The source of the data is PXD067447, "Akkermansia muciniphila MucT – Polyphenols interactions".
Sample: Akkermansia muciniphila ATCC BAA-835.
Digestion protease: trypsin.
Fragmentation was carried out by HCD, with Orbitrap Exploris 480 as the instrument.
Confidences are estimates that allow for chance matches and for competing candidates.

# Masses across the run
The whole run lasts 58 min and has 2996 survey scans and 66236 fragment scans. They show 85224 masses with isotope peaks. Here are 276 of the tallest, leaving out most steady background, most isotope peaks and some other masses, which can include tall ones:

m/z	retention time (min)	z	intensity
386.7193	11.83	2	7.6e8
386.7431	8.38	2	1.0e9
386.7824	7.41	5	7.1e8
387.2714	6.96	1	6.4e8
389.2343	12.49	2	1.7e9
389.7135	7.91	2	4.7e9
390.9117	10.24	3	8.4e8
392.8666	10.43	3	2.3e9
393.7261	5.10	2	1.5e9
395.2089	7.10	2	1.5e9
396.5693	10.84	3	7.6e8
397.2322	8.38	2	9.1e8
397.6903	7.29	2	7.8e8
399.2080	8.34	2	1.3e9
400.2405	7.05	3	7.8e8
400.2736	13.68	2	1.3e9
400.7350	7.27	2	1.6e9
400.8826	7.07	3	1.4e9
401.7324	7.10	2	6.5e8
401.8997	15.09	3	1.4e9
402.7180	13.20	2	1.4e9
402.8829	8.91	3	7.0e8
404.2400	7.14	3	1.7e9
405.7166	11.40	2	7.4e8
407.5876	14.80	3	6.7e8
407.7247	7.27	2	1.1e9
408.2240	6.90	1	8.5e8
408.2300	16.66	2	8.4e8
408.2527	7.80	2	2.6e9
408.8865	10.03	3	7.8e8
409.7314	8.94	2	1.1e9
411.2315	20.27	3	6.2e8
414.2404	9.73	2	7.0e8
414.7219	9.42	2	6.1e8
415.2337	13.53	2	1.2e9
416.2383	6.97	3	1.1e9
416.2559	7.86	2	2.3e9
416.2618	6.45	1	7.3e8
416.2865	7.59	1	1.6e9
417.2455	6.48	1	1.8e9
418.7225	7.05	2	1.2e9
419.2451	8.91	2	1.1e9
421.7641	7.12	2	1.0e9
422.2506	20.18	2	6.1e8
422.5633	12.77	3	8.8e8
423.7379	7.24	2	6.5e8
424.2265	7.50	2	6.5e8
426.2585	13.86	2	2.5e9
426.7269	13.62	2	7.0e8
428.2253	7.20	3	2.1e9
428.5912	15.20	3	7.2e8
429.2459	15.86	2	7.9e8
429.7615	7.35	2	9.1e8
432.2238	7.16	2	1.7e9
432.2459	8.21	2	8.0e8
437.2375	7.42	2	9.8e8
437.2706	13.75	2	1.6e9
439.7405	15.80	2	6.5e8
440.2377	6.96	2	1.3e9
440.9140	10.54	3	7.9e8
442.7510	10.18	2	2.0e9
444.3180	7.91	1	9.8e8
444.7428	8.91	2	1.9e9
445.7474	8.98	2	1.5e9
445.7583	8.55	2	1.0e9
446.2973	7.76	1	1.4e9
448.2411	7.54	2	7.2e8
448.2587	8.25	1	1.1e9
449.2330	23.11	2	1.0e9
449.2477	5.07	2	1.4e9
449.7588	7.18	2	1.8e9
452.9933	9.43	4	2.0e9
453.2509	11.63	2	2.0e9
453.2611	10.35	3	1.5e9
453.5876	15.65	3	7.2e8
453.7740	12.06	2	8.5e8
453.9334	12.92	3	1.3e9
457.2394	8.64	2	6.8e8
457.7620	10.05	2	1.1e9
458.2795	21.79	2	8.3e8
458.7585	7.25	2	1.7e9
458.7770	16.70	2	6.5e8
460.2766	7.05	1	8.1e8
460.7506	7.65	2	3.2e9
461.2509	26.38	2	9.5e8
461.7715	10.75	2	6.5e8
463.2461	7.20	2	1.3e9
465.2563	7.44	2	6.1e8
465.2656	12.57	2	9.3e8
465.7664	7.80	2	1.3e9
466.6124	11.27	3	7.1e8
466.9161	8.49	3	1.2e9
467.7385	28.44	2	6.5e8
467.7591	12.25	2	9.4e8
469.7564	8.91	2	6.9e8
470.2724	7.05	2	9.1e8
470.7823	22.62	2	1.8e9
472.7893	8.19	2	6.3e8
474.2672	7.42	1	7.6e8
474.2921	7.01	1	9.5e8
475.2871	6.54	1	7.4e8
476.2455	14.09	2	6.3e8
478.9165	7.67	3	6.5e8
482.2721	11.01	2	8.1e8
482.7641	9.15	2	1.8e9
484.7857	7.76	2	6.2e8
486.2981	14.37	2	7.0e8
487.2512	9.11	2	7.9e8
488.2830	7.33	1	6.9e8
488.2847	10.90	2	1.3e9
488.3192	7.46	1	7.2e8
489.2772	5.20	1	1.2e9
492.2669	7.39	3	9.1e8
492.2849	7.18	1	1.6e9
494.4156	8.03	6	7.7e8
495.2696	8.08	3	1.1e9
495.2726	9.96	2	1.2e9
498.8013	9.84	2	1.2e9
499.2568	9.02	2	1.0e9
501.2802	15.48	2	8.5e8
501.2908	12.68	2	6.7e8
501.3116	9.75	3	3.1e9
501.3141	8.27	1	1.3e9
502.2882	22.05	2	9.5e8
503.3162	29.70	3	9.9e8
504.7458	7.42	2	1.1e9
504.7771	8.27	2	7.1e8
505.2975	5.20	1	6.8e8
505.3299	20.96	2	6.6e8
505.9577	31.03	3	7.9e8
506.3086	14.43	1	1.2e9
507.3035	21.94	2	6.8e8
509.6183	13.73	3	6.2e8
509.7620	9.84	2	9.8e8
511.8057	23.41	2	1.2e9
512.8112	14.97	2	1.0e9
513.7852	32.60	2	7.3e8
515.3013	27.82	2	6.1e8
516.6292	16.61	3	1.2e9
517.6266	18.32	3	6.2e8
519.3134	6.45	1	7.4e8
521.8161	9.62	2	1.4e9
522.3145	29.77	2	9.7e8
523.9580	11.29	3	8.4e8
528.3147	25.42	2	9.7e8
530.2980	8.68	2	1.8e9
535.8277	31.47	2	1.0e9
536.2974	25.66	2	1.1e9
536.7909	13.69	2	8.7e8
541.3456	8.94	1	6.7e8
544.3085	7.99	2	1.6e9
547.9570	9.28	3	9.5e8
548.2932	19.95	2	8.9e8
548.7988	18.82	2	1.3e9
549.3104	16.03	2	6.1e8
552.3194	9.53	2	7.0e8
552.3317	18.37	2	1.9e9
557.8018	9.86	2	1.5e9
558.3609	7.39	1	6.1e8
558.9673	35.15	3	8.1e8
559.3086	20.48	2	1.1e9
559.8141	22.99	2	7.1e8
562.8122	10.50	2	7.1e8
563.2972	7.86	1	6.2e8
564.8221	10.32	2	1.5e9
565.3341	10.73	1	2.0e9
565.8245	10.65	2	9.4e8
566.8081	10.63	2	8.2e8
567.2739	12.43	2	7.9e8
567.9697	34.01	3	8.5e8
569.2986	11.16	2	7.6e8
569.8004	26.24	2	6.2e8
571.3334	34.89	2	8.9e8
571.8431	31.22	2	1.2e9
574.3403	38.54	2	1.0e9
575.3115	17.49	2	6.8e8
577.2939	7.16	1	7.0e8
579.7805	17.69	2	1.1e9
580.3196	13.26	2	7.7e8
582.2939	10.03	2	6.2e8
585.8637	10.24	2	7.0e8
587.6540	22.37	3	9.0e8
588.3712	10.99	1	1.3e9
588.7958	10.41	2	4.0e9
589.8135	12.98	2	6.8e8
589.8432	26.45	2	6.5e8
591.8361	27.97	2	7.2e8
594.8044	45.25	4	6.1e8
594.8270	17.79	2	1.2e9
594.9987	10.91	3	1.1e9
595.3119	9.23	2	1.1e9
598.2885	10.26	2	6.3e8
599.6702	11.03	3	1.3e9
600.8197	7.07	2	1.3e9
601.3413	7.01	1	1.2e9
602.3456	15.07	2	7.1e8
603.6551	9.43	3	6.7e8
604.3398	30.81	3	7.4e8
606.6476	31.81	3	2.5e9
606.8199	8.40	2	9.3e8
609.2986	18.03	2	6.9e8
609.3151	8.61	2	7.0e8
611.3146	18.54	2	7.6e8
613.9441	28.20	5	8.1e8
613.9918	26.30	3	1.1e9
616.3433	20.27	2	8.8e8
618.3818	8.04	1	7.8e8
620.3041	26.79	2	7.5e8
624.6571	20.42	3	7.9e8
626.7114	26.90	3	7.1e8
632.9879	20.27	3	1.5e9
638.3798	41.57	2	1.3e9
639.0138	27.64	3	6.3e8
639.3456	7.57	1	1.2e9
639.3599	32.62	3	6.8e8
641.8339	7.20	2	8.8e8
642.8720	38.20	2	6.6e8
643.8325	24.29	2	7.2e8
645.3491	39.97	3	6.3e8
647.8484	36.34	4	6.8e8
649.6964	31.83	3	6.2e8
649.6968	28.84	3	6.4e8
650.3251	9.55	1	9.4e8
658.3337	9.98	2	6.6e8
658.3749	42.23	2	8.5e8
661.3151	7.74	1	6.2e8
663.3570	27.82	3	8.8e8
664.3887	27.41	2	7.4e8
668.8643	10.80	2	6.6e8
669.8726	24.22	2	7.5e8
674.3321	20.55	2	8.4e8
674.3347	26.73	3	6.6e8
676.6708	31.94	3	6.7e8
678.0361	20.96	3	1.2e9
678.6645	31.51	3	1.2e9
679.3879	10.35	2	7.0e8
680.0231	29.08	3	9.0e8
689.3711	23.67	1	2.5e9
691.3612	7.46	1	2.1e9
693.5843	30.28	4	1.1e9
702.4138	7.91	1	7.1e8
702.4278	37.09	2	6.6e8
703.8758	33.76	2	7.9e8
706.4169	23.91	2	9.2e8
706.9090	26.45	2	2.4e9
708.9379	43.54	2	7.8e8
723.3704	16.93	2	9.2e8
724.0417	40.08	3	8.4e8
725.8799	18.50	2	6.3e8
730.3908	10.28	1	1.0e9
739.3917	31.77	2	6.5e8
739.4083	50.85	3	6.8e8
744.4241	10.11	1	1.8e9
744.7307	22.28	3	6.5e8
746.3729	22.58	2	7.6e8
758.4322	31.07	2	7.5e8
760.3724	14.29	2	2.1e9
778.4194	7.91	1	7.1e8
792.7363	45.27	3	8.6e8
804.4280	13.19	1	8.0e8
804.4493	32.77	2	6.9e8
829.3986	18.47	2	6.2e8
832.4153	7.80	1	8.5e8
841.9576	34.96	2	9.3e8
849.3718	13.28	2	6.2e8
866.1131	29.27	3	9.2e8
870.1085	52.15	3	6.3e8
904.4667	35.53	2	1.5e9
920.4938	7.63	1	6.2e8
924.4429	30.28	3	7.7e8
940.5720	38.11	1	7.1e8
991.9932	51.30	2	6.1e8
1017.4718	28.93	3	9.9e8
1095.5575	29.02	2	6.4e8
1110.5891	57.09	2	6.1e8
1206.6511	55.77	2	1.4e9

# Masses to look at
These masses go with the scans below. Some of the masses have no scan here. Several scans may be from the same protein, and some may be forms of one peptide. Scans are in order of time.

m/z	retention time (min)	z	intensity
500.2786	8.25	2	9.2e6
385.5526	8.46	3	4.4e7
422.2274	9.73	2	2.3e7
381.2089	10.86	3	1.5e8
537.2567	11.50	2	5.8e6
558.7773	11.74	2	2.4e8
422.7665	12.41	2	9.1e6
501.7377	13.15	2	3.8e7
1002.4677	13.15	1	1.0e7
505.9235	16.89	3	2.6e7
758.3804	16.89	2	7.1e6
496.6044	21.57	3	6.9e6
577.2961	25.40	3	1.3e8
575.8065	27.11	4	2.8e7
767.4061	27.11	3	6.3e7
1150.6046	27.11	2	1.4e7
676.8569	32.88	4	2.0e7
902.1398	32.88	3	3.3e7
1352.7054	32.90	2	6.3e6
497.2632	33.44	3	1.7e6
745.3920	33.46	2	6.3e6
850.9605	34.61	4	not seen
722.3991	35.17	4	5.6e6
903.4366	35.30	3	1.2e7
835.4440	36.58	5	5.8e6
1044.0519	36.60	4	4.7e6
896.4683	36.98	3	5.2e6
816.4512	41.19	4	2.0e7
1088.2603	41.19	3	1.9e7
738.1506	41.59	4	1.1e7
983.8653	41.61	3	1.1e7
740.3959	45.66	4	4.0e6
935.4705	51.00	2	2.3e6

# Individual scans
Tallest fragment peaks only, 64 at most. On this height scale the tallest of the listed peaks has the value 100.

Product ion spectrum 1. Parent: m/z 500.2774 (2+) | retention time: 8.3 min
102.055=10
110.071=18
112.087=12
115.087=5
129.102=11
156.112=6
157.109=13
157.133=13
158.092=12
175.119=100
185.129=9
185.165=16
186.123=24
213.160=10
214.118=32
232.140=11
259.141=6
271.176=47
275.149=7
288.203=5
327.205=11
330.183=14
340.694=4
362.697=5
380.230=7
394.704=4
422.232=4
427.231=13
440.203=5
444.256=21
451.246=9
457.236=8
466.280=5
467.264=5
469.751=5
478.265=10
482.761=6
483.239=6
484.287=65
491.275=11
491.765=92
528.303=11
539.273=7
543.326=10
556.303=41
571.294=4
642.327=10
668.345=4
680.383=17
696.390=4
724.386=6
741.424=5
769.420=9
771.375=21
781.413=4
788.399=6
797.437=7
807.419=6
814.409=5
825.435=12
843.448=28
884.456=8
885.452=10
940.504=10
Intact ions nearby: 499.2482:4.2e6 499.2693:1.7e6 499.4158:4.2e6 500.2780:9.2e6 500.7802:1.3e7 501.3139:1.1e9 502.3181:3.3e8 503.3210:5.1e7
Sequences that fit:
#1 RYHVPATR - 99%
Source protein: Lipoprotein (Amuc_0074, B2ULD0)
Ions assigned: 110.07: imm. H | 112.09: imm. R-NH3 | 157.11: y1-H2O | 158.09: y1-NH3 | 175.12: y1 | 214.12: y4-NH3^2+ | 259.14: y2-NH3 | 330.18: y3-NH3 | 340.69: y6^2+ | 362.70: b6^2+ | 422.23: y7^2+ | 427.23: y4-NH3 | 440.20: b3-NH3 | 444.26: y4 | 457.24: b3 | 491.28: parent-H2O^2+ | 491.77: parent-NH3^2+ | 528.30: a4 | 539.27: b4-NH3 | 543.33: y5 | 556.30: b4 | 680.38: y6 | 696.39: a6 | 724.39: b6 | 797.44: a7 | 807.42: b7-H2O | 825.44: b7 | 843.45: y7

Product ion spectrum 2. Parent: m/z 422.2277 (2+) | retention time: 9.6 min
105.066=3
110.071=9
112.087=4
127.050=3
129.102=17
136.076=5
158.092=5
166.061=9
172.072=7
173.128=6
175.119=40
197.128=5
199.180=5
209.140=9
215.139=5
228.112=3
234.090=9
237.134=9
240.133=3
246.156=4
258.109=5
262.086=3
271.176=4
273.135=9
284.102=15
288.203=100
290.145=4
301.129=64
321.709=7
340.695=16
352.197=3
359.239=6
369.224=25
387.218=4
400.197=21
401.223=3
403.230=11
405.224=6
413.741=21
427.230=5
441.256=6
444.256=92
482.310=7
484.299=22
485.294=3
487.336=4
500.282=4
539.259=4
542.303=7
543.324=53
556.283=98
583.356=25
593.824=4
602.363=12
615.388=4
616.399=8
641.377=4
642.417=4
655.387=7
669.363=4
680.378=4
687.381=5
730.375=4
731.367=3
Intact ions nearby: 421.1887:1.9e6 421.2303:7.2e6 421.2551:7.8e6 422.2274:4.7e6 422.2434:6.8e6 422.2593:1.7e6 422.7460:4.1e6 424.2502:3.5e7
Against scan 1, the neutral mass is about 156.10 Da lighter. Shared peaks include that scan's y1, y4, y5, y6 and y6^2+. Moved by the same mass: that scan's b3 to 301.13 (b2 here), b4 to 400.20 (b3 here).
Sequences that fit:
#1 YHVPATR - 98%
Source protein: Lipoprotein (Amuc_0074, B2ULD0)
Ions assigned: 110.07: imm. H | 112.09: imm. R-NH3 | 136.08: imm. Y | 158.09: y1-NH3 | 175.12: y1 | 273.14: a2 | 301.13: b2 | 340.70: y6^2+ | 400.20: b3 | 405.22: HVPA internal | 427.23: y4-NH3 | 444.26: y4 | 543.32: y5 | 680.38: y6

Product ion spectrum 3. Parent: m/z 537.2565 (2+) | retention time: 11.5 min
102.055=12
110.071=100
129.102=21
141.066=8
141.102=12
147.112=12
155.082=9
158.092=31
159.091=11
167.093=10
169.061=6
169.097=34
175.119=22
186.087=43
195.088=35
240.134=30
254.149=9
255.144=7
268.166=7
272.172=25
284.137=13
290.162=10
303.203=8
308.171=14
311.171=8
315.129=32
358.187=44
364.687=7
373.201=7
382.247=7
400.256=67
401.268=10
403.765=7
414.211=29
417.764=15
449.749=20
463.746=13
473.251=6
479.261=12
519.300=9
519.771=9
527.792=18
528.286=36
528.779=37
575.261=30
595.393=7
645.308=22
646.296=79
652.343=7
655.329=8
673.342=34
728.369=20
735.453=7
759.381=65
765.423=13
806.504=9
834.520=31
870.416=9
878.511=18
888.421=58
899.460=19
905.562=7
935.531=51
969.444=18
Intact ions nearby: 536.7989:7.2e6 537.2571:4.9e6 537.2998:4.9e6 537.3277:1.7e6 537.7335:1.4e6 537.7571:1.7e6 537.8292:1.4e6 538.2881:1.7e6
Sequences that fit:
#1 NAEIAC[Propionamide]EPR - 75%
Source protein: Lipoprotein (Amuc_0074, B2ULD0), if the peptide is right
Ions assigned: 102.06: imm. E | 158.09: a2 | 169.06: b2-NH3 | 175.12: y1 | 186.09: b2 | 255.14: y2-NH3 | 272.17: y2 | 315.13: b3 | 575.26: y4 | 646.30: y5 | 759.38: y6 | 870.42: y7-H2O | 888.42: y7

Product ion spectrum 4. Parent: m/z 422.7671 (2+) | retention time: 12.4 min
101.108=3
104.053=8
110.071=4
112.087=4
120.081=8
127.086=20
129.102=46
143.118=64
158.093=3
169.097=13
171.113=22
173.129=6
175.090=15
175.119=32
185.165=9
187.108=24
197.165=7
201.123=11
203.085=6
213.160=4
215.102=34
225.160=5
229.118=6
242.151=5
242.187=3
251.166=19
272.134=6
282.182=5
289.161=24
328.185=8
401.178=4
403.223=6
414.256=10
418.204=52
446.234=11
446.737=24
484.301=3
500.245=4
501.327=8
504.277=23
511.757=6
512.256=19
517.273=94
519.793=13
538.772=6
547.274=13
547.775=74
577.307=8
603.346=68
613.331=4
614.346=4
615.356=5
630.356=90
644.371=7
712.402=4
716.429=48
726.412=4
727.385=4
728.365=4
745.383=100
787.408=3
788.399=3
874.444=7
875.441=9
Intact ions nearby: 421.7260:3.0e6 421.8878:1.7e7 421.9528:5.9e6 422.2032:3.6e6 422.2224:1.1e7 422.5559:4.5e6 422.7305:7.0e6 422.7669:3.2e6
Sequences that fit:
#1 KLVSLER - 99%
Source protein: Nuclease (SNase domain protein) (Amuc_0779, B2UQ78)
Ions assigned: 101.11: a1 | 112.09: imm. R-NH3 | 158.09: y1-NH3 | 175.12: y1 | 225.16: b2-NH3 | 242.19: b2 | 414.26: parent-NH3^2+ | 504.28: y4 | 603.35: y5 | 716.43: y6
Probably co-isolated: VDIVENR/2 at m/z 422.73, with 215.10: b2 | 289.16: y2 | 328.19: b3 | 418.20: y3 | 517.27: y4 | 630.36: y5 | 745.38: y6

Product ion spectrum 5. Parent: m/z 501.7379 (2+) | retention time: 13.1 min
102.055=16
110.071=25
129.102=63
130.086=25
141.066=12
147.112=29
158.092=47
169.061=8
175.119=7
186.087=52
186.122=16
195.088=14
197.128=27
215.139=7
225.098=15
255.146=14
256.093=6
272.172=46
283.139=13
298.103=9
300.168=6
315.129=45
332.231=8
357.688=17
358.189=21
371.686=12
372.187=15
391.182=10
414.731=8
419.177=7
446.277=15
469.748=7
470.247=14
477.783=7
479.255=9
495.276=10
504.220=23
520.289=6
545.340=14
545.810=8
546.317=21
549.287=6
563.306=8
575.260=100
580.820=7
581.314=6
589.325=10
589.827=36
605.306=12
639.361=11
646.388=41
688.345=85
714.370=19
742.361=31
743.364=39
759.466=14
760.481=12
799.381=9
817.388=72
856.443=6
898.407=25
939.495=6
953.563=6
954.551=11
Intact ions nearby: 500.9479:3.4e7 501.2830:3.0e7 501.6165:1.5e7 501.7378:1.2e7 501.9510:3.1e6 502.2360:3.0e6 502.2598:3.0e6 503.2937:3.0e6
Sequences that fit:
#1 NAEIACEPR - 99%
Source protein: Lipoprotein (Amuc_0074, B2ULD0)
Ions assigned: 102.06: imm. E | 158.09: a2 | 169.06: b2-NH3 | 175.12: y1 | 186.09: b2 | 255.15: y2-NH3 | 272.17: y2 | 298.10: b3-NH3 | 315.13: b3 | 504.22: y4 | 575.26: y5 | 688.35: y6 | 799.38: y7-H2O | 817.39: y7

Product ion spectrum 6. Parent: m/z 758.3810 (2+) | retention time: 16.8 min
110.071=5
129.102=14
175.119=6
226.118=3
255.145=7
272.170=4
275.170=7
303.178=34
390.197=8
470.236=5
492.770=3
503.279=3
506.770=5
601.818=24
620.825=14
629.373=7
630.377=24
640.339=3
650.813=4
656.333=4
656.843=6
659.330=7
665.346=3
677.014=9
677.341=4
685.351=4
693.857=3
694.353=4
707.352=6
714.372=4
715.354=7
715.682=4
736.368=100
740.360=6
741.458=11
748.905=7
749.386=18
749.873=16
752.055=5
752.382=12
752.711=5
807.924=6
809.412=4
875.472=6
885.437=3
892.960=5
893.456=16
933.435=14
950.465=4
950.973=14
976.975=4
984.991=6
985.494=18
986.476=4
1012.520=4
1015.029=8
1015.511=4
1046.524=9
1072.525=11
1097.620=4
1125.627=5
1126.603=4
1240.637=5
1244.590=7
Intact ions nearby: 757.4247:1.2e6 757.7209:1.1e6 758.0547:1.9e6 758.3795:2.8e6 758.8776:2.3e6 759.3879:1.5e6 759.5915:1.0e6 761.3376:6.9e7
Sequences that fit:
#1 TPDRLPEYTGNPR - 99%
Source protein: Lipoprotein (Amuc_0074, B2ULD0)
Ions assigned: 175.12: y1 | 255.15: y2-NH3 | 272.17: y2 | 470.24: b4 | 601.82: y10^2+ | 650.81: y11-NH3^2+ | 659.33: y11^2+ | 707.35: y6 | 749.39: parent-H2O^2+ | 749.87: parent-NH3^2+ | 809.41: b7 | 933.44: y8 | 1046.52: y9 | 1244.59: b11

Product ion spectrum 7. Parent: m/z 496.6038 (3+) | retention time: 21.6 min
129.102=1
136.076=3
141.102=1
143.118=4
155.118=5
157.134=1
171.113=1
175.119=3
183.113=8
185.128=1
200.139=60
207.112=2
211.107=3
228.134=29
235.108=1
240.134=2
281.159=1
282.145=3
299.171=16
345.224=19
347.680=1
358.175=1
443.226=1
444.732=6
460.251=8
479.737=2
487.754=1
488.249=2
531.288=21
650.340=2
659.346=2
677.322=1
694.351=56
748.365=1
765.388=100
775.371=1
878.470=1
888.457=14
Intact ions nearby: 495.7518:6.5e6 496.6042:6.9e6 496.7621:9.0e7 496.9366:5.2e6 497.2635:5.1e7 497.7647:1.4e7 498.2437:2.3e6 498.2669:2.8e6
Sequences that fit:
#1 GLEEESKQLEVVK - 60%
Source protein: Uncharacterized protein (Amuc_1229, B2URG9), if the peptide is right
Ions assigned: 129.10: y1-H2O | 143.12: a2 | 171.11: b2 | 282.15: b3-H2O | 650.34: y11-H2O^2+ | 659.35: y11^2+
Probably co-isolated: NLAYADGLR/2 at m/z 496.76, with 175.12: y1 | 228.13: b2 | 299.17: b3 | 345.22: y3 | 460.25: y4 | 531.29: y5 | 694.35: y6 | 765.39: y7 | 878.47: y8

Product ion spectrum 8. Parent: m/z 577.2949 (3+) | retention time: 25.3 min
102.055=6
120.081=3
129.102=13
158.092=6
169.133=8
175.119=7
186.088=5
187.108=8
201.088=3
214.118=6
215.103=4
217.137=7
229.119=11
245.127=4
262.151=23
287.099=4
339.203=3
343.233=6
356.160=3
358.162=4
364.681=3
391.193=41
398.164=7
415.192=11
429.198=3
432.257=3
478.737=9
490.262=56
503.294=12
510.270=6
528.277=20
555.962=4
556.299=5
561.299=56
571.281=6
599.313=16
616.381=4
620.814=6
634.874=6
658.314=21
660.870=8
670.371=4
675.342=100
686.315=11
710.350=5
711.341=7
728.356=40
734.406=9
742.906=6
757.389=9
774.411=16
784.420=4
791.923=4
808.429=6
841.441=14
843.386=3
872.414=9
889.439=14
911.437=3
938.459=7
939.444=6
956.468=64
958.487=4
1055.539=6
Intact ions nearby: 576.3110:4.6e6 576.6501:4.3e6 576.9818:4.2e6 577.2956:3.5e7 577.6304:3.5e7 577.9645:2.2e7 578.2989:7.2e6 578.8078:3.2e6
Sequences that fit:
#1 DGNKIAELDVNAVESR - 99%
Source protein: Uncharacterized protein (Amuc_1229, B2URG9)
Ions assigned: 102.06: imm. E | 158.09: y1-NH3 | 175.12: y1 | 186.09: NA internal | 187.11: DV-CO internal | 201.09: AE internal | 214.12: VN internal | 215.10: DV internal | 229.12: LD internal | 245.13: y2-NH3 | 262.15: y2 | 287.10: b3 | 358.16: ELD internal | 364.68: b7^2+ | 391.19: y3 | 398.16: b4-NH3 | 415.19: b4 | 429.20: AELD internal | 478.74: b9^2+ | 490.26: y4 | 510.27: b5-H2O | 528.28: b5 | 561.30: y5 | 599.31: b6 | 620.81: b12^2+ | 658.31: y6-NH3 | 675.34: y6 | 710.35: b7-H2O | 728.36: b7 | 757.39: y7-NH3 | 774.41: y7 | 841.44: b8 | 872.41: y8-NH3 | 889.44: y8 | 938.46: b9-H2O | 939.44: b9-NH3 | 956.47: b9 | 1055.54: b10

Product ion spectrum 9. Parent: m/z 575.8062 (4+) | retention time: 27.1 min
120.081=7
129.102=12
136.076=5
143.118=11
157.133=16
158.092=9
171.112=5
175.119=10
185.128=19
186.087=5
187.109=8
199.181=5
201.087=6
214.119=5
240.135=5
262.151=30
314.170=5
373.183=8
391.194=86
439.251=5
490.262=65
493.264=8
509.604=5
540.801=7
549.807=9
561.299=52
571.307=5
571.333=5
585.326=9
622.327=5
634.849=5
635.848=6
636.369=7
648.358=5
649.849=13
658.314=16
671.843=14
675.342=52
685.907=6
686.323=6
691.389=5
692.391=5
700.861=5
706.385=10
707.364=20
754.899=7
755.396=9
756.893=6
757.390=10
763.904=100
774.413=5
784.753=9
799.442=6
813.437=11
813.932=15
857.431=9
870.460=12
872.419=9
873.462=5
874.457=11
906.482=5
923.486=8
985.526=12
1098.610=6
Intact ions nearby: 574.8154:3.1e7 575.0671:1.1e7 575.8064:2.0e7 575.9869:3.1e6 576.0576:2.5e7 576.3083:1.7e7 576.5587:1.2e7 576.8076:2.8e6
Against scan 8, this peptide measures about 570.33 Da heavier. The peaks in common include scan 8's y1, y2, y3, y4, y5, y6 and y7. Shifted by that mass, divided by the ion's charge: that scan's b3 to 857.43 (b8 here), b4 to 985.53 (b9 here), b5 to 1098.61 (b10 here), b7^2+ to 649.85 (b12^2+ here), b9^2+ to 763.90 (b14^2+ here).
Sequences that fit:
#1 LAVMRDGNKIAELDVNAVESR - 99%
Source protein: Uncharacterized protein (Amuc_1229, B2URG9)
Ions assigned: 143.12: AV-CO internal | 157.13: a2 | 158.09: y1-NH3 | 171.11: AV internal | 175.12: y1 | 185.13: b2 | 186.09: NA internal | 201.09: AE internal | 214.12: VN internal | 262.15: y2 | 314.17: IAE internal | 373.18: y3-H2O | 391.19: y3 | 490.26: y4 | 493.26: b9^2+ | 509.60: b14^3+ | 540.80: b10-H2O^2+ | 549.81: b10^2+ | 561.30: y5 | 571.31: parent-H2O^4+ | 571.33: b5 | 585.33: b11^2+ | 649.85: b12^2+ | 658.31: y6-NH3 | 675.34: y6 | 706.39: b13^2+ | 754.90: b14-H2O^2+ | 755.40: b14-NH3^2+ | 757.39: y7-NH3 | 763.90: b14^2+ | 774.41: y7 | 813.44: b15^2+ | 813.93: b15^2+ M+1 | 857.43: b8 | 870.46: b16^2+ | 985.53: b9 | 1098.61: b10

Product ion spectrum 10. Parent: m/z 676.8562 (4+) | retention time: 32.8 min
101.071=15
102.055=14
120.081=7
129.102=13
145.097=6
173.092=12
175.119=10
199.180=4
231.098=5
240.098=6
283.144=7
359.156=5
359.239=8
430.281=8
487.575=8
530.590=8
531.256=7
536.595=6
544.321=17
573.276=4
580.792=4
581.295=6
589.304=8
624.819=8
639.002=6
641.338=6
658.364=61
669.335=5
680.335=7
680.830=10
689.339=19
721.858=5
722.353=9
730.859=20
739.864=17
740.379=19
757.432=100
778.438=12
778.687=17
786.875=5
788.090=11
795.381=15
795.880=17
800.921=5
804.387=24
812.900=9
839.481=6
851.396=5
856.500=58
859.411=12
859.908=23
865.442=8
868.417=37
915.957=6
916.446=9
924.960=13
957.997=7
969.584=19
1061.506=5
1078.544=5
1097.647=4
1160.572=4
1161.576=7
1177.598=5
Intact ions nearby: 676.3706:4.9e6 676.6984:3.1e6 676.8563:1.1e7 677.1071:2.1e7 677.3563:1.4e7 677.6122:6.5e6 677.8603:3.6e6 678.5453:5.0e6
Sequences that fit:
#1 QAEQGKHDAIVAETEQLVVNNAALR - 99%
Source protein: Uncharacterized protein (Amuc_1229, B2URG9)
Ions assigned: 101.07: a1 | 102.06: imm. E | 175.12: y1 | 231.10: ET internal | 359.16: TEQ internal | 359.24: y3 | 430.28: y4 | 531.26: b10-NH3^2+ | 536.60: b15^3+ | 544.32: y5 | 580.79: b11-NH3^2+ | 581.30: b11-NH3^2+ M+1 | 589.30: b11^2+ | 624.82: b12^2+ | 641.34: y6-NH3 | 658.36: y6 | 680.34: b13-H2O^2+ | 680.83: b13-NH3^2+ | 689.34: b13^2+ | 730.86: b14-H2O^2+ | 739.86: b14^2+ | 757.43: y7 | 795.38: b15-H2O^2+ | 795.88: b15-NH3^2+ | 804.39: b15^2+ | 839.48: y8-NH3 | 856.50: y8 | 859.41: b16-H2O^2+ | 859.91: b16-NH3^2+ | 868.42: b16^2+ | 915.96: b17-H2O^2+ | 916.45: b17-NH3^2+ | 924.96: b17^2+ | 969.58: y9 | 1061.51: b10-NH3 | 1097.65: y10 | 1160.57: b11-NH3 | 1177.60: b11

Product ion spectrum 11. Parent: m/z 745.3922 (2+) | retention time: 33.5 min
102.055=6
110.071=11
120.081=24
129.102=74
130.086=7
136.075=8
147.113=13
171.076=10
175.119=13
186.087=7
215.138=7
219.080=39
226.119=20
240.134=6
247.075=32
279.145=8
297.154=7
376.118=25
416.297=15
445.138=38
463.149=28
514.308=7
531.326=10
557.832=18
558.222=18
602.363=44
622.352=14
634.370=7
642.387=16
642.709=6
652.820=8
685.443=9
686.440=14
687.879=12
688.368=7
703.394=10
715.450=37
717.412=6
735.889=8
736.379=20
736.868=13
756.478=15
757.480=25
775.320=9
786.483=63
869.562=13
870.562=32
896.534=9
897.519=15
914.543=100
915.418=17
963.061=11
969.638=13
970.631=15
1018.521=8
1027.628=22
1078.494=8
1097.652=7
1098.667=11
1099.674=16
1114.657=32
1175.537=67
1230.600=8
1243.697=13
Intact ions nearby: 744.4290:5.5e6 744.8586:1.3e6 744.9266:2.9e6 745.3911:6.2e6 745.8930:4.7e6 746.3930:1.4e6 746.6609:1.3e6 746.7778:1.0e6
Sequences that fit:
#1 DMESIQAIADRIK - 99%
Source protein: Uncharacterized protein (Amuc_1229, B2URG9)
Ions assigned: 102.06: imm. E | 129.10: y1-H2O | 130.09: y1-NH3 | 147.11: y1 | 219.08: a2 | 247.08: b2 | 376.12: b3 | 416.30: y3 | 445.14: b4-H2O | 463.15: b4 | 531.33: y4 | 557.83: y10^2+ | 558.22: b5-H2O | 602.36: y5 | 622.35: y11^2+ | 687.88: y12^2+ | 715.45: y6 | 736.38: parent-H2O^2+ | 736.87: parent-NH3^2+ | 786.48: y7 | 896.53: y8-H2O | 897.52: y8-NH3 | 914.54: y8 | 1027.63: y9 | 1114.66: y10 | 1243.70: y11

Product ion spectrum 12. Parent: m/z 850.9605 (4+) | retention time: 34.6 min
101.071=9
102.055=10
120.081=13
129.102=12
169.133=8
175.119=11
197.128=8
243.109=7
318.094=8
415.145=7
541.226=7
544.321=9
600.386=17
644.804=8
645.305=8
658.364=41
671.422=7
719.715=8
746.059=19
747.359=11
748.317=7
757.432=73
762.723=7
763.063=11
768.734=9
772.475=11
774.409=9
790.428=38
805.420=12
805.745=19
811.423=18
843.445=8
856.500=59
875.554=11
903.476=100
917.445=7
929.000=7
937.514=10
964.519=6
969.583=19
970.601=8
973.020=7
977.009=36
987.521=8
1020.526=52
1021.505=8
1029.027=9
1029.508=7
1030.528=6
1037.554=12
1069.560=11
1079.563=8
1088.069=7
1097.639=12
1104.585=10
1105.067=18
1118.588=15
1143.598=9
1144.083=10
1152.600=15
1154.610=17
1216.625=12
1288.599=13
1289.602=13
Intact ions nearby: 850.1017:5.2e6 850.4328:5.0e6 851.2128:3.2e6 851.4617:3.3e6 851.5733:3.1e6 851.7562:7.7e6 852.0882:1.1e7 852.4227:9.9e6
Relative to scan 10, the neutral mass is about 696.42 Da heavier. Shared peaks include scan 10's y1, y5, y6, y7, y8, y9 and y10. Shifted by that mass, divided by the ion's charge: that scan's b11^2+ to 937.51 (b17^2+ here), b12^2+ to 973.02 (b18^2+ here), b13^2+ to 1037.55 (b19^2+ here), b14^2+ to 1088.07 (b20^2+ here), b15^2+ to 1152.60 (b21^2+ here).
Sequences that fit:
#1 QLEVVKQAEQGKHDAIVAETEQLVVNNAALR - 90%
Source protein: Uncharacterized protein (Amuc_1229, B2URG9)
Ions assigned: 101.07: a1 | 102.06: imm. E | 175.12: y1 | 544.32: y5 | 658.36: y6 | 757.43: y7 | 768.73: b21^3+ | 805.42: y15-NH3^2+ | 811.42: b22^3+ | 856.50: y8 | 929.00: b17-NH3^2+ | 937.51: b17^2+ | 964.52: b18-NH3^2+ | 969.58: y9 | 973.02: b18^2+ | 1029.03: b19-NH3^2+ | 1037.55: b19^2+ | 1079.56: b20-NH3^2+ | 1088.07: b20^2+ | 1097.64: y10 | 1143.60: b21-H2O^2+ | 1144.08: b21-NH3^2+ | 1152.60: b21^2+ | 1216.63: b22^2+

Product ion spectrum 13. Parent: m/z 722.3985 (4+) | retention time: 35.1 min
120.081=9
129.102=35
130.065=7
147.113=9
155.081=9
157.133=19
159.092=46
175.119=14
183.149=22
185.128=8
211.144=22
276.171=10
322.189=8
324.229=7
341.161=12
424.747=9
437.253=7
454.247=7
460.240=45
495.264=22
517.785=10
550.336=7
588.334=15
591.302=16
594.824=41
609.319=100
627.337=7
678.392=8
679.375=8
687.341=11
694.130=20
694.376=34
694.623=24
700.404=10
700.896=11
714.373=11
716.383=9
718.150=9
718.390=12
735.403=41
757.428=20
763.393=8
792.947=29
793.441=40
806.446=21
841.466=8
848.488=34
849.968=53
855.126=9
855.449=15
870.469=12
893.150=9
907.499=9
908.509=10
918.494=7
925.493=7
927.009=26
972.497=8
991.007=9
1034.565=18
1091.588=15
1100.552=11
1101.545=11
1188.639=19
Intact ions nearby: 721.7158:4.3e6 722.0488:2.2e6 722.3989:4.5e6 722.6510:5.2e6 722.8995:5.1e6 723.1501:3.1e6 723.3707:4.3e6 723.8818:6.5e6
Sequences that fit:
#1 LPIFKPTRFEVANANPGWLFKPSEK - 99%
Source protein: Lipoprotein (Amuc_0074, B2ULD0)
Ions assigned: 120.08: imm. F | 129.10: y1-H2O | 147.11: y1 | 155.08: PG internal | 159.09: imm. W | 183.15: a2 | 211.14: b2 | 276.17: FK internal | 324.23: b3 | 341.16: PGW internal | 424.75: y7^2+ | 454.25: PGWL internal | 460.24: y4 | 517.79: y8^2+ | 588.33: y5 | 594.82: y10^2+ | 694.13: y24^4+ | 694.38: y24^4+ M+1 | 694.62: y24^4+ M+2 | 700.40: b12^2+ | 735.40: y6 | 757.43: b13^2+ | 763.39: y20^3+ | 792.95: b14^2+ | 848.49: y7 | 849.97: b15^2+ | 855.13: y22^3+ | 918.49: b17-NH3^2+ | 927.01: b17^2+ | 1034.57: y8 | 1091.59: y9 | 1188.64: y10

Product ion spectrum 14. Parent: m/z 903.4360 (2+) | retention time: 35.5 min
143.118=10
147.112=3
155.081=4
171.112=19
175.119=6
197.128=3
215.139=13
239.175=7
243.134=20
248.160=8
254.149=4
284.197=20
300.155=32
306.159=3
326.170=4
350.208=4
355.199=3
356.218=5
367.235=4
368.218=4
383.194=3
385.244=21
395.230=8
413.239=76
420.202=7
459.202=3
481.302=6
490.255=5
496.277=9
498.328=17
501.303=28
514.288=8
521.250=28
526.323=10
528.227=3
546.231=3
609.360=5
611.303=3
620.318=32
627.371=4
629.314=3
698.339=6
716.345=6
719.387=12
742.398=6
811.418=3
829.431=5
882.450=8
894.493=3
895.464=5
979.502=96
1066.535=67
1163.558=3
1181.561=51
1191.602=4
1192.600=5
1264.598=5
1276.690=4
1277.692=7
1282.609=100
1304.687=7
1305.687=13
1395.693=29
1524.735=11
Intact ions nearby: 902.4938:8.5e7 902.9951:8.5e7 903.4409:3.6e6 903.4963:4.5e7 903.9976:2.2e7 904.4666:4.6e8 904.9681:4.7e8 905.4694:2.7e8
Sequences that fit: not identified

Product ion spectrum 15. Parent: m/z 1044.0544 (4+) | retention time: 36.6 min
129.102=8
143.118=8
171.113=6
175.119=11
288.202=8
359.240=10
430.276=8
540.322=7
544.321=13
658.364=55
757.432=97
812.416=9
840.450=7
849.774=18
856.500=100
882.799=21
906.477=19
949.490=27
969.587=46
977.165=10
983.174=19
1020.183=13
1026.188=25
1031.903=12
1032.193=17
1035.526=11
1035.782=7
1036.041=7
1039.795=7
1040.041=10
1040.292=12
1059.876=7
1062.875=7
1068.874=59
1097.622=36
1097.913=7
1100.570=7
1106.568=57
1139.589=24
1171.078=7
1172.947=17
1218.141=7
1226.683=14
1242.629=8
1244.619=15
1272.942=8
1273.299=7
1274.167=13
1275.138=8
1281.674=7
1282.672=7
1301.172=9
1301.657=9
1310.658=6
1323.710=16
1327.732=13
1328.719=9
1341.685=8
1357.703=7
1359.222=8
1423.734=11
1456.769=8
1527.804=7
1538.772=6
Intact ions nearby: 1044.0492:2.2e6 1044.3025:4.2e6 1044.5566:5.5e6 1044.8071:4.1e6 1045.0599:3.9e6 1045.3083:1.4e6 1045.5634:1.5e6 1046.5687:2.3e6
Compared with scan 12, the neutral mass is about 772.38 Da heavier. Shared peaks include scan 12's y1, y5, y6, y7, y8 and y9. Moved by the same mass, divided by the ion's charge: that scan's b18^2+ to 1359.22 (b25^2+ here), b19^2+ to 1423.73 (b26^2+ here), b21^2+ to 1538.77 (b28^2+ here), b21^3+ to 1026.19 (b28^3+ here), b22^3+ to 1068.87 (b29^3+ here).
Sequences that fit:
#1 GLEEESKQLEVVKQAEQGKHDAIVAETEQLVVNNAALR - 90%
Source protein: Uncharacterized protein (Amuc_1229, B2URG9)
Ions assigned: 143.12: a2 | 171.11: b2 | 175.12: y1 | 288.20: y2 | 359.24: y3 | 430.28: y4 | 544.32: y5 | 658.36: y6 | 757.43: y7 | 849.77: b23^3+ | 856.50: y8 | 882.80: b24^3+ | 906.48: b25^3+ | 949.49: b26^3+ | 969.59: y9 | 983.17: b27^3+ | 1026.19: b28^3+ | 1039.80: parent-NH3^4+ | 1040.04: parent-NH3^4+ M+1 | 1040.29: parent-NH3^4+ M+2 | 1068.87: b29^3+ | 1106.57: b30^3+ | 1139.59: b31^3+ | 1226.68: y11 | 1242.63: b11 | 1274.17: b23^2+ | 1327.73: y12 | 1341.69: b12 | 1359.22: b25^2+ | 1423.73: b26^2+ | 1456.77: y13 | 1527.80: y14 | 1538.77: b28^2+

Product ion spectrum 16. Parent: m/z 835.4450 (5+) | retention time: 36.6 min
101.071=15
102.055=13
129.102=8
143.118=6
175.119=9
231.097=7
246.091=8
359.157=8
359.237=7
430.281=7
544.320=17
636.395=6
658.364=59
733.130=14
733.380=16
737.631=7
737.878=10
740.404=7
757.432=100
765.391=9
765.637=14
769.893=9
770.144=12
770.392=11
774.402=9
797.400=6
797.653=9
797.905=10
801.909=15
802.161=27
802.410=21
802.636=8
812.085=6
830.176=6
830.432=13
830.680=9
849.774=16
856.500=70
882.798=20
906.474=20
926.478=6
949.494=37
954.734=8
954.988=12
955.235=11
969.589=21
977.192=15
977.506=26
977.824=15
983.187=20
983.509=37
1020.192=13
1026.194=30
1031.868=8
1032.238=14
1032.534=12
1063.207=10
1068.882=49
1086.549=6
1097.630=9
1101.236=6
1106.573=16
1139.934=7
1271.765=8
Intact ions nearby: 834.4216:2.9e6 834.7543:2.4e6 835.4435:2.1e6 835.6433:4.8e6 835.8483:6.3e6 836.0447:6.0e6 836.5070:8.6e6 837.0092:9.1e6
The same neutral mass as scan 15, in a different charge state and at about the same time. Recurring here: that scan's y1, y3, y4, y5, y6, y7, y8 and y9.
Sequences that fit:
#1 GLEEESKQLEVVKQAEQGKHDAIVAETEQLVVNNAALR - 90%
Source protein: Uncharacterized protein (Amuc_1229, B2URG9)
Ions assigned: 101.07: imm. Q | 102.06: imm. E | 143.12: a2 | 175.12: y1 | 231.10: ET internal | 359.16: TEQ internal | 359.24: y3 | 430.28: y4 | 544.32: y5 | 658.36: y6 | 740.40: y7-NH3 | 757.43: y7 | 812.09: b22^3+ | 849.77: b23^3+ | 856.50: y8 | 882.80: b24^3+ | 906.47: b25^3+ | 949.49: b26^3+ | 954.99: b17-NH3^2+ | 969.59: y9 | 983.19: b27^3+ | 983.51: b18-NH3^2+ | 1026.19: b28^3+ | 1068.88: b29^3+ | 1097.63: y10 | 1106.57: b30^3+

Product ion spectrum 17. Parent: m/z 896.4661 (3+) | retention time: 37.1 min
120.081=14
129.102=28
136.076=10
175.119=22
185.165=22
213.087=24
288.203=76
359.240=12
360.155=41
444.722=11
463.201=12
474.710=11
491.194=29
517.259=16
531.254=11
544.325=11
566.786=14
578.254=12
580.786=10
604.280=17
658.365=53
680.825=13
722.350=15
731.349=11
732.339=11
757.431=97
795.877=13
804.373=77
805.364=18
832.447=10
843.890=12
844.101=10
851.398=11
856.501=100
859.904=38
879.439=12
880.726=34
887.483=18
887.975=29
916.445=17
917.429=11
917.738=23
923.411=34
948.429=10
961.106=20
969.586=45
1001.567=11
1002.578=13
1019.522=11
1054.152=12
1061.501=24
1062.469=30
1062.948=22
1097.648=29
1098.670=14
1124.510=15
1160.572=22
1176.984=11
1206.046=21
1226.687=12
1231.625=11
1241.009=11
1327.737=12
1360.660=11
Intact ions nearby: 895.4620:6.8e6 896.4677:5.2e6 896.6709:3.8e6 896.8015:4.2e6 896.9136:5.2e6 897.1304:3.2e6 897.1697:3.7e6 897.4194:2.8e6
Compared with scan 10, this peptide measures about 17.02 Da lighter. Shared peaks include scan 10's y1, y3, y5, y6, y7, y8, y9 and y10. Shifted by that mass, divided by the ion's charge: that scan's b11 to 1160.57, b11^2+ to 580.79, b13^2+ to 680.83, b14^2+ to 731.35, b15^2+ to 795.88.
Sequences that fit:
#1 [Gln->pyro-Glu]-QAEQGKHDAIVAETEQLVVNNAALR - 99%
Source protein: Uncharacterized protein (Amuc_1229, B2URG9)
Ions assigned: 175.12: y1 | 288.20: y2 | 359.24: y3 | 474.71: b9^2+ | 531.25: b10^2+ | 544.33: y5 | 580.79: b11^2+ | 658.37: y6 | 680.83: b13^2+ | 722.35: b14-H2O^2+ | 731.35: b14^2+ | 757.43: y7 | 795.88: b15^2+ | 851.40: b16-NH3^2+ | 856.50: y8 | 859.90: b16^2+ | 916.45: b17^2+ | 969.59: y9 | 1061.50: b10 | 1097.65: y10 | 1160.57: b11 | 1226.69: y11 | 1327.74: y12 | 1360.66: b13

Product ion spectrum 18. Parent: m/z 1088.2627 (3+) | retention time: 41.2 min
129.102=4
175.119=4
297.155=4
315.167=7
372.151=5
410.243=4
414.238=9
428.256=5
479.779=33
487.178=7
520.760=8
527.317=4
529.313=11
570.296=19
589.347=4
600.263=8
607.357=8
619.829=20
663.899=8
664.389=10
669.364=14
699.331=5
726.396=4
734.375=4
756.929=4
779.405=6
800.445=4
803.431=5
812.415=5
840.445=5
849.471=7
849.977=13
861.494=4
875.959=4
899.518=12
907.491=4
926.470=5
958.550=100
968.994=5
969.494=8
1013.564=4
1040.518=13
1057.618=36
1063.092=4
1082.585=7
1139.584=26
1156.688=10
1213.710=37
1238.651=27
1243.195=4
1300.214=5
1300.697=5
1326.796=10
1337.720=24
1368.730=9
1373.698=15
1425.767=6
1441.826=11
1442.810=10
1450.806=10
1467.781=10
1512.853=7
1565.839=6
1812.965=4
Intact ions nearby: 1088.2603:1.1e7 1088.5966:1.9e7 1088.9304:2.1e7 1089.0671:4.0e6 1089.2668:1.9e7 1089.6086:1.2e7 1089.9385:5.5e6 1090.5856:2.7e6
Sequences that fit:
#1 VSQVIHDFNVVVIDGGAADLGVVPGSKLAVMR - 99%
Source protein: Uncharacterized protein (Amuc_1229, B2URG9)
Ions assigned: 175.12: y1 | 297.16: b3-H2O | 315.17: b3 | 414.24: b4 | 479.78: y9^2+ | 520.76: b9^2+ | 527.32: b5 | 529.31: y10^2+ | 570.30: b10^2+ | 589.35: y5 | 607.36: y12^2+ | 619.83: b11^2+ | 663.90: y13^2+ | 669.36: b12^2+ | 756.93: y15^2+ | 779.41: b7 | 840.45: b16^2+ | 849.47: y18^2+ | 849.98: y18^2+ M+1 | 861.49: y8 | 875.96: b17^2+ | 926.47: b8 | 958.55: y9 | 968.99: b19^2+ | 969.49: b19^2+ M+1 | 1040.52: b9 | 1057.62: y10 | 1082.59: parent-NH3^3+ | 1139.58: b10 | 1156.69: y11 | 1213.71: y12 | 1238.65: b11 | 1326.80: y13 | 1337.72: b12 | 1368.73: y27^2+ | 1441.83: y14 | 1450.81: b13 | 1512.85: y15 | 1565.84: b14 | 1812.97: y19

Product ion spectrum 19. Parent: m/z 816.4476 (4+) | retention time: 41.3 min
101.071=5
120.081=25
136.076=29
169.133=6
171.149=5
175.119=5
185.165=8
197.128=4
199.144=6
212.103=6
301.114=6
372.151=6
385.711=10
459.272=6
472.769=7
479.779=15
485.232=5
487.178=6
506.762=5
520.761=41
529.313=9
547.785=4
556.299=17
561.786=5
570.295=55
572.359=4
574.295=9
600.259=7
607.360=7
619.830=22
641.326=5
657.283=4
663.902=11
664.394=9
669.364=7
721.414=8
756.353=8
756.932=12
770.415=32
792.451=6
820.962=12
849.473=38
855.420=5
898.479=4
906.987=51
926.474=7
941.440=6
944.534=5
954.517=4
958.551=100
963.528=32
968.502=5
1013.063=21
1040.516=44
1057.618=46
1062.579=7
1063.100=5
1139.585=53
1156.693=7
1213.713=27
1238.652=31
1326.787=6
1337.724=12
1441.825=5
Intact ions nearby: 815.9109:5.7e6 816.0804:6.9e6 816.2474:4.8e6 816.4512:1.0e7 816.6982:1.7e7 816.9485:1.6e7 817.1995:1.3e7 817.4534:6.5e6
The same neutral mass as scan 18, in a different charge state and at about the same time. Recurring here: scan 18's y11, y12, y12^2+, y13, y13^2+, y14, y15^2+ and y18^2+.
Sequences that fit:
#1 VSQVIHDFNVVVIDGGAADLGVVPGSKLAVMR - 99%
Source protein: Uncharacterized protein (Amuc_1229, B2URG9)
Ions assigned: 101.07: imm. Q | 120.08: imm. F | 169.13: VP-CO internal | 171.15: VV-CO internal | 175.12: y1 | 197.13: VP internal | 199.14: VV internal | 301.11: DGGA internal | 479.78: y9^2+ | 520.76: b9^2+ | 529.31: y10^2+ | 561.79: b10-NH3^2+ | 570.30: b10^2+ | 607.36: y12^2+ | 619.83: b11^2+ | 663.90: y13^2+ | 669.36: b12^2+ | 721.41: y14^2+ | 756.93: y15^2+ | 792.45: y16^2+ | 820.96: y17^2+ | 849.47: y18^2+ | 898.48: y19-NH3^2+ | 906.99: y19^2+ | 926.47: b8 | 954.52: y20-H2O^2+ | 958.55: y9 | 963.53: y20^2+ | 1013.06: y21^2+ | 1040.52: b9 | 1057.62: y10 | 1139.59: b10 | 1156.69: y11 | 1213.71: y12 | 1238.65: b11 | 1326.79: y13 | 1337.72: b12 | 1441.83: y14

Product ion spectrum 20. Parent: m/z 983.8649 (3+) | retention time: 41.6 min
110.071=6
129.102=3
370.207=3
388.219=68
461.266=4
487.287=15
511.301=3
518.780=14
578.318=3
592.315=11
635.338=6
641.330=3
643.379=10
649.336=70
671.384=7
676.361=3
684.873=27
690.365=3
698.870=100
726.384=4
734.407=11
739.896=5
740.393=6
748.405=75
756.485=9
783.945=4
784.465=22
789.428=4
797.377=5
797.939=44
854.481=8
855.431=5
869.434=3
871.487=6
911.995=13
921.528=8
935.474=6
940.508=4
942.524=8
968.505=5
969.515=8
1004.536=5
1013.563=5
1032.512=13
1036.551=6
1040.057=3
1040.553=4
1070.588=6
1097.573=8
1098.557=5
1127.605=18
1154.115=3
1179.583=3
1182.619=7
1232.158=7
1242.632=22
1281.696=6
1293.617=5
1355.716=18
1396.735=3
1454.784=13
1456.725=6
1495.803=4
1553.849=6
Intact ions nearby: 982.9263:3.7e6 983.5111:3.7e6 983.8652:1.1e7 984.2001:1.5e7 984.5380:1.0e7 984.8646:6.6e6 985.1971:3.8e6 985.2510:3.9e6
Sequences that fit:
#1 TRVSQVIHDFNVVVIDGGAADLGVVPGSK - 99%
Source protein: Uncharacterized protein (Amuc_1229, B2URG9)
Ions assigned: 110.07: imm. H | 129.10: y1-H2O | 370.21: y4-H2O | 388.22: y4 | 461.27: b8^2+ | 487.29: y5 | 518.78: b9^2+ | 592.32: b10^2+ | 643.38: y7 | 649.34: b11^2+ | 671.38: b6 | 698.87: b12^2+ | 739.90: b13-NH3^2+ | 740.39: b13-NH3^2+ M+1 | 748.41: b13^2+ | 784.47: b7 | 789.43: b14-NH3^2+ | 797.94: b14^2+ | 854.48: b15^2+ | 871.49: y9 | 912.00: b16^2+ | 921.53: b8 | 940.51: b17^2+ | 942.52: y10 | 1004.54: b19^2+ | 1013.56: y11 | 1036.55: b9 | 1040.06: b20^2+ | 1040.55: b20^2+ M+1 | 1070.59: y12 | 1097.57: b21^2+ | 1127.61: y13 | 1154.12: b22^2+ | 1182.62: b23^2+ | 1232.16: b24^2+ | 1242.63: y14 | 1281.70: b25^2+ | 1355.72: y15 | 1396.74: b12 | 1454.78: y16 | 1495.80: b13 | 1553.85: y17
Probably co-isolated: FILHYNFPPFSVGDTGR/2 at m/z 984.00, with 511.30: b4 | 935.47: b7 | 1032.51: y10 | 1179.58: y11 | 1293.62: y12

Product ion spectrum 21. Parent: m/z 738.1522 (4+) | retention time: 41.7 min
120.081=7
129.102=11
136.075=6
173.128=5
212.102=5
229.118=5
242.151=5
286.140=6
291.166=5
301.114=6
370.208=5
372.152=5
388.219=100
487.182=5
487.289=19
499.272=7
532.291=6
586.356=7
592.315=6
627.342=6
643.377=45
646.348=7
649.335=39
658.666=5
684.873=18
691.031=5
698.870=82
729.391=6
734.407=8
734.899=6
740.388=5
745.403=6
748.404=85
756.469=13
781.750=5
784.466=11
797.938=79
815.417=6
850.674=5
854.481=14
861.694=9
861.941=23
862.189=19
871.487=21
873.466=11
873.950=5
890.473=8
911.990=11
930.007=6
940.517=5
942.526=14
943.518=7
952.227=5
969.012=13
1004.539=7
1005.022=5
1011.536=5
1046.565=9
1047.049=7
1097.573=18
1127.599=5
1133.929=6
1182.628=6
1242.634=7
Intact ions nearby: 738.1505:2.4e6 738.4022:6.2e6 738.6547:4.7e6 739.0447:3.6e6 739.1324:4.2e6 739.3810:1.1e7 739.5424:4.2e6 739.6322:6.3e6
The same neutral mass as scan 20, in a different charge state and at about the same time. Shared peaks include scan 20's b23^2+, y4, y5, y7, y9, y10, y13 and y14.
Sequences that fit:
#1 TRVSQVIHDFNVVVIDGGAADLGVVPGSK - 99%
Source protein: Uncharacterized protein (Amuc_1229, B2URG9)
Ions assigned: 120.08: imm. F | 129.10: y1-H2O | 229.12: ID internal | 286.14: IDG internal | 291.17: y3 | 301.11: DGGA internal | 370.21: y4-H2O | 388.22: y4 | 487.29: y5 | 499.27: b13^3+ | 532.29: b14^3+ | 586.36: y6 | 592.32: b10^2+ | 627.34: b17^3+ | 643.38: y7 | 646.35: b18^3+ | 649.34: b11^2+ | 698.87: b12^2+ | 748.40: b13^2+ | 756.47: y8 | 784.47: b7 | 797.94: b14^2+ | 854.48: b15^2+ | 871.49: y9 | 911.99: b16^2+ | 942.53: y10 | 969.01: b18^2+ | 1004.54: b19^2+ | 1097.57: b21^2+ | 1127.60: y13 | 1182.63: b23^2+ | 1242.63: y14

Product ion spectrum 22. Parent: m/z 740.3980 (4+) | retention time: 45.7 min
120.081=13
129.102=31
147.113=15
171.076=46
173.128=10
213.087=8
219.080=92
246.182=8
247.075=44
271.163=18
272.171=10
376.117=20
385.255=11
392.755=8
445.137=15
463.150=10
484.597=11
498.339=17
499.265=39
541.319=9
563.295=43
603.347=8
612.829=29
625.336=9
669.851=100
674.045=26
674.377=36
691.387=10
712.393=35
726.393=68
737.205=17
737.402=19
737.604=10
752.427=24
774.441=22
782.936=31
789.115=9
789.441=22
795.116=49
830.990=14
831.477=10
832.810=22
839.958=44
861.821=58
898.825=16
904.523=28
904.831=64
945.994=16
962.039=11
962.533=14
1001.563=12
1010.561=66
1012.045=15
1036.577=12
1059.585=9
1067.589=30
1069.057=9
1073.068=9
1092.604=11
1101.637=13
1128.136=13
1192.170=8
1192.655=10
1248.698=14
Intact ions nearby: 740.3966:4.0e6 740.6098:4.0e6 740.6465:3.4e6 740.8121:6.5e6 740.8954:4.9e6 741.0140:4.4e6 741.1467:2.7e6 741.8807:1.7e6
Compared with scan 11, the neutral mass is about 1468.79 Da heavier. The peaks in common include that scan's b2, b3, b4 and y1.
Sequences that fit:
#1 DMESIQAIADRIKGLEEESKQLEVVK - 90%
Source protein: Uncharacterized protein (Amuc_1229, B2URG9)
Ions assigned: 129.10: y1-H2O | 147.11: y1 | 173.13: y3^2+ | 219.08: a2 | 246.18: y2 | 247.08: b2 | 376.12: b3 | 445.14: b4-H2O | 463.15: b4 | 752.43: y20^3+ | 795.12: y21^3+ | 832.81: y22^3+ | 861.82: y23^3+ | 904.83: y24^3+ | 1092.60: y19^2+ | 1128.14: y20^2+ | 1192.17: y21^2+ | 1248.70: y22^2+

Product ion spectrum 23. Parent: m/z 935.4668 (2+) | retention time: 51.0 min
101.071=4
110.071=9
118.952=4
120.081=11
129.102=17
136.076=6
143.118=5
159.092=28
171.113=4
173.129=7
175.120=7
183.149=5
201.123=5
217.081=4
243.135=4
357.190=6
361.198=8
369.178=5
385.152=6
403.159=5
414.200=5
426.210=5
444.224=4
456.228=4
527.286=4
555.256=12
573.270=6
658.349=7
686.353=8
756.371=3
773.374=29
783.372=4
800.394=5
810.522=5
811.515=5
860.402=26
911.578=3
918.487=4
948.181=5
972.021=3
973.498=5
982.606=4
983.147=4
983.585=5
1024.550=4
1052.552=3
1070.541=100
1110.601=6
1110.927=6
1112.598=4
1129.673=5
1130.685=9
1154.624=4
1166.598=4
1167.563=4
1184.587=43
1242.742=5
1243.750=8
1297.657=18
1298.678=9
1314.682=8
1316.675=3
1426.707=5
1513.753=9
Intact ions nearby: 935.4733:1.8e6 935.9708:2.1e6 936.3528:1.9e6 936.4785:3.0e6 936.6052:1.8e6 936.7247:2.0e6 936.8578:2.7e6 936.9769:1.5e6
Sequences that fit:
#1 GIWSELNPISPWEWR - 99%
Source protein: Nuclease (SNase domain protein) (Amuc_0779, B2UQ78)
Ions assigned: 143.12: a2 | 159.09: imm. W | 171.11: b2 | 173.13: IS-CO internal | 175.12: y1 | 201.12: IS internal | 217.08: SE internal | 243.14: EL internal | 357.19: b3 | 361.20: y2 | 385.15: WSE-H2O internal | 403.16: WSE internal | 426.21: b4-H2O | 444.22: b4 | 555.26: b5-H2O | 573.27: b5 | 686.35: b6 | 773.37: y5 | 783.37: b7-NH3 | 800.39: b7 | 860.40: y6 | 973.50: y7 | 1070.54: y8 | 1167.56: y9-NH3 | 1184.59: y9 | 1297.66: y10 | 1426.71: y11 | 1513.75: y12

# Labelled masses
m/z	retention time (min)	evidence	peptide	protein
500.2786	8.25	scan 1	RYHVPATR	Lipoprotein (B2ULD0)
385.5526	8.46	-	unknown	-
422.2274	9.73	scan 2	YHVPATR	Lipoprotein (B2ULD0)
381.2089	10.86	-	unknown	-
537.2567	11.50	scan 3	NAEIAC[Propionamide]EPR (uncertain)	Lipoprotein (B2ULD0), if the peptide is right
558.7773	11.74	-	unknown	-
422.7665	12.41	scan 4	KLVSLER	Nuclease (SNase domain protein) (B2UQ78)
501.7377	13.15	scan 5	NAEIACEPR	Lipoprotein (B2ULD0)
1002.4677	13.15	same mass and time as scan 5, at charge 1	NAEIACEPR	Lipoprotein (B2ULD0)
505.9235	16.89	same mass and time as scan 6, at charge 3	TPDRLPEYTGNPR	Lipoprotein (B2ULD0)
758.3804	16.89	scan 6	TPDRLPEYTGNPR	Lipoprotein (B2ULD0)
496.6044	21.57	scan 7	GLEEESKQLEVVK (uncertain)	Uncharacterized protein (B2URG9), if the peptide is right
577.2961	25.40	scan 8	DGNKIAELDVNAVESR	Uncharacterized protein (B2URG9)
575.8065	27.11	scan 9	LAVMRDGNKIAELDVNAVESR	Uncharacterized protein (B2URG9)
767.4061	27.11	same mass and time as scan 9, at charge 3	LAVMRDGNKIAELDVNAVESR	Uncharacterized protein (B2URG9)
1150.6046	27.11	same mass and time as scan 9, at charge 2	LAVMRDGNKIAELDVNAVESR	Uncharacterized protein (B2URG9)
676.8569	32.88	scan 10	QAEQGKHDAIVAETEQLVVNNAALR	Uncharacterized protein (B2URG9)
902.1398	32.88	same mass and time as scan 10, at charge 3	QAEQGKHDAIVAETEQLVVNNAALR	Uncharacterized protein (B2URG9)
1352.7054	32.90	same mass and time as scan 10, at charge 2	QAEQGKHDAIVAETEQLVVNNAALR	Uncharacterized protein (B2URG9)
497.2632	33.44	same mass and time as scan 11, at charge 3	DMESIQAIADRIK	Uncharacterized protein (B2URG9)
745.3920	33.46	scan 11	DMESIQAIADRIK	Uncharacterized protein (B2URG9)
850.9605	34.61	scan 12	QLEVVKQAEQGKHDAIVAETEQLVVNNAALR	Uncharacterized protein (B2URG9)
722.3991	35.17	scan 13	LPIFKPTRFEVANANPGWLFKPSEK	Lipoprotein (B2ULD0)
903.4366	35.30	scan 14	unknown	-
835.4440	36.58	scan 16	GLEEESKQLEVVKQAEQGKHDAIVAETEQLVVNNAALR	Uncharacterized protein (B2URG9)
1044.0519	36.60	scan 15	GLEEESKQLEVVKQAEQGKHDAIVAETEQLVVNNAALR	Uncharacterized protein (B2URG9)
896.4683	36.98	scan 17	[Gln->pyro-Glu]-QAEQGKHDAIVAETEQLVVNNAALR	Uncharacterized protein (B2URG9)
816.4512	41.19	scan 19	VSQVIHDFNVVVIDGGAADLGVVPGSKLAVMR	Uncharacterized protein (B2URG9)
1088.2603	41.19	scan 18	VSQVIHDFNVVVIDGGAADLGVVPGSKLAVMR	Uncharacterized protein (B2URG9)
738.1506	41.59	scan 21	TRVSQVIHDFNVVVIDGGAADLGVVPGSK	Uncharacterized protein (B2URG9)
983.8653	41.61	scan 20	TRVSQVIHDFNVVVIDGGAADLGVVPGSK	Uncharacterized protein (B2URG9)
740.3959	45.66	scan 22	DMESIQAIADRIKGLEEESKQLEVVK	Uncharacterized protein (B2URG9)
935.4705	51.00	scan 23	GIWSELNPISPWEWR	Nuclease (SNase domain protein) (B2UQ78)

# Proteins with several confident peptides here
- Scans 1, 2, 5, 6 and 13: 5 peptides of Lipoprotein (Amuc_0074, B2ULD0). These scans cover residues 34-42, 50-57, 84-96 and 125-149 of its 171 residues. Scan 3 may belong here too.
- Scans 4 and 23: 2 peptides of Nuclease (SNase domain protein) (Amuc_0779, B2UQ78). These scans cover residues 123-129 and 137-151 of its 169 residues.
- Scans 8, 9, 10, 11, 12, 15, 16, 17, 18, 19, 20, 21 and 22: 9 peptides of Uncharacterized protein (Amuc_1229, B2URG9). These scans cover residues 114-164 and 181-230 of its 258 residues. Scan 7 may belong here too.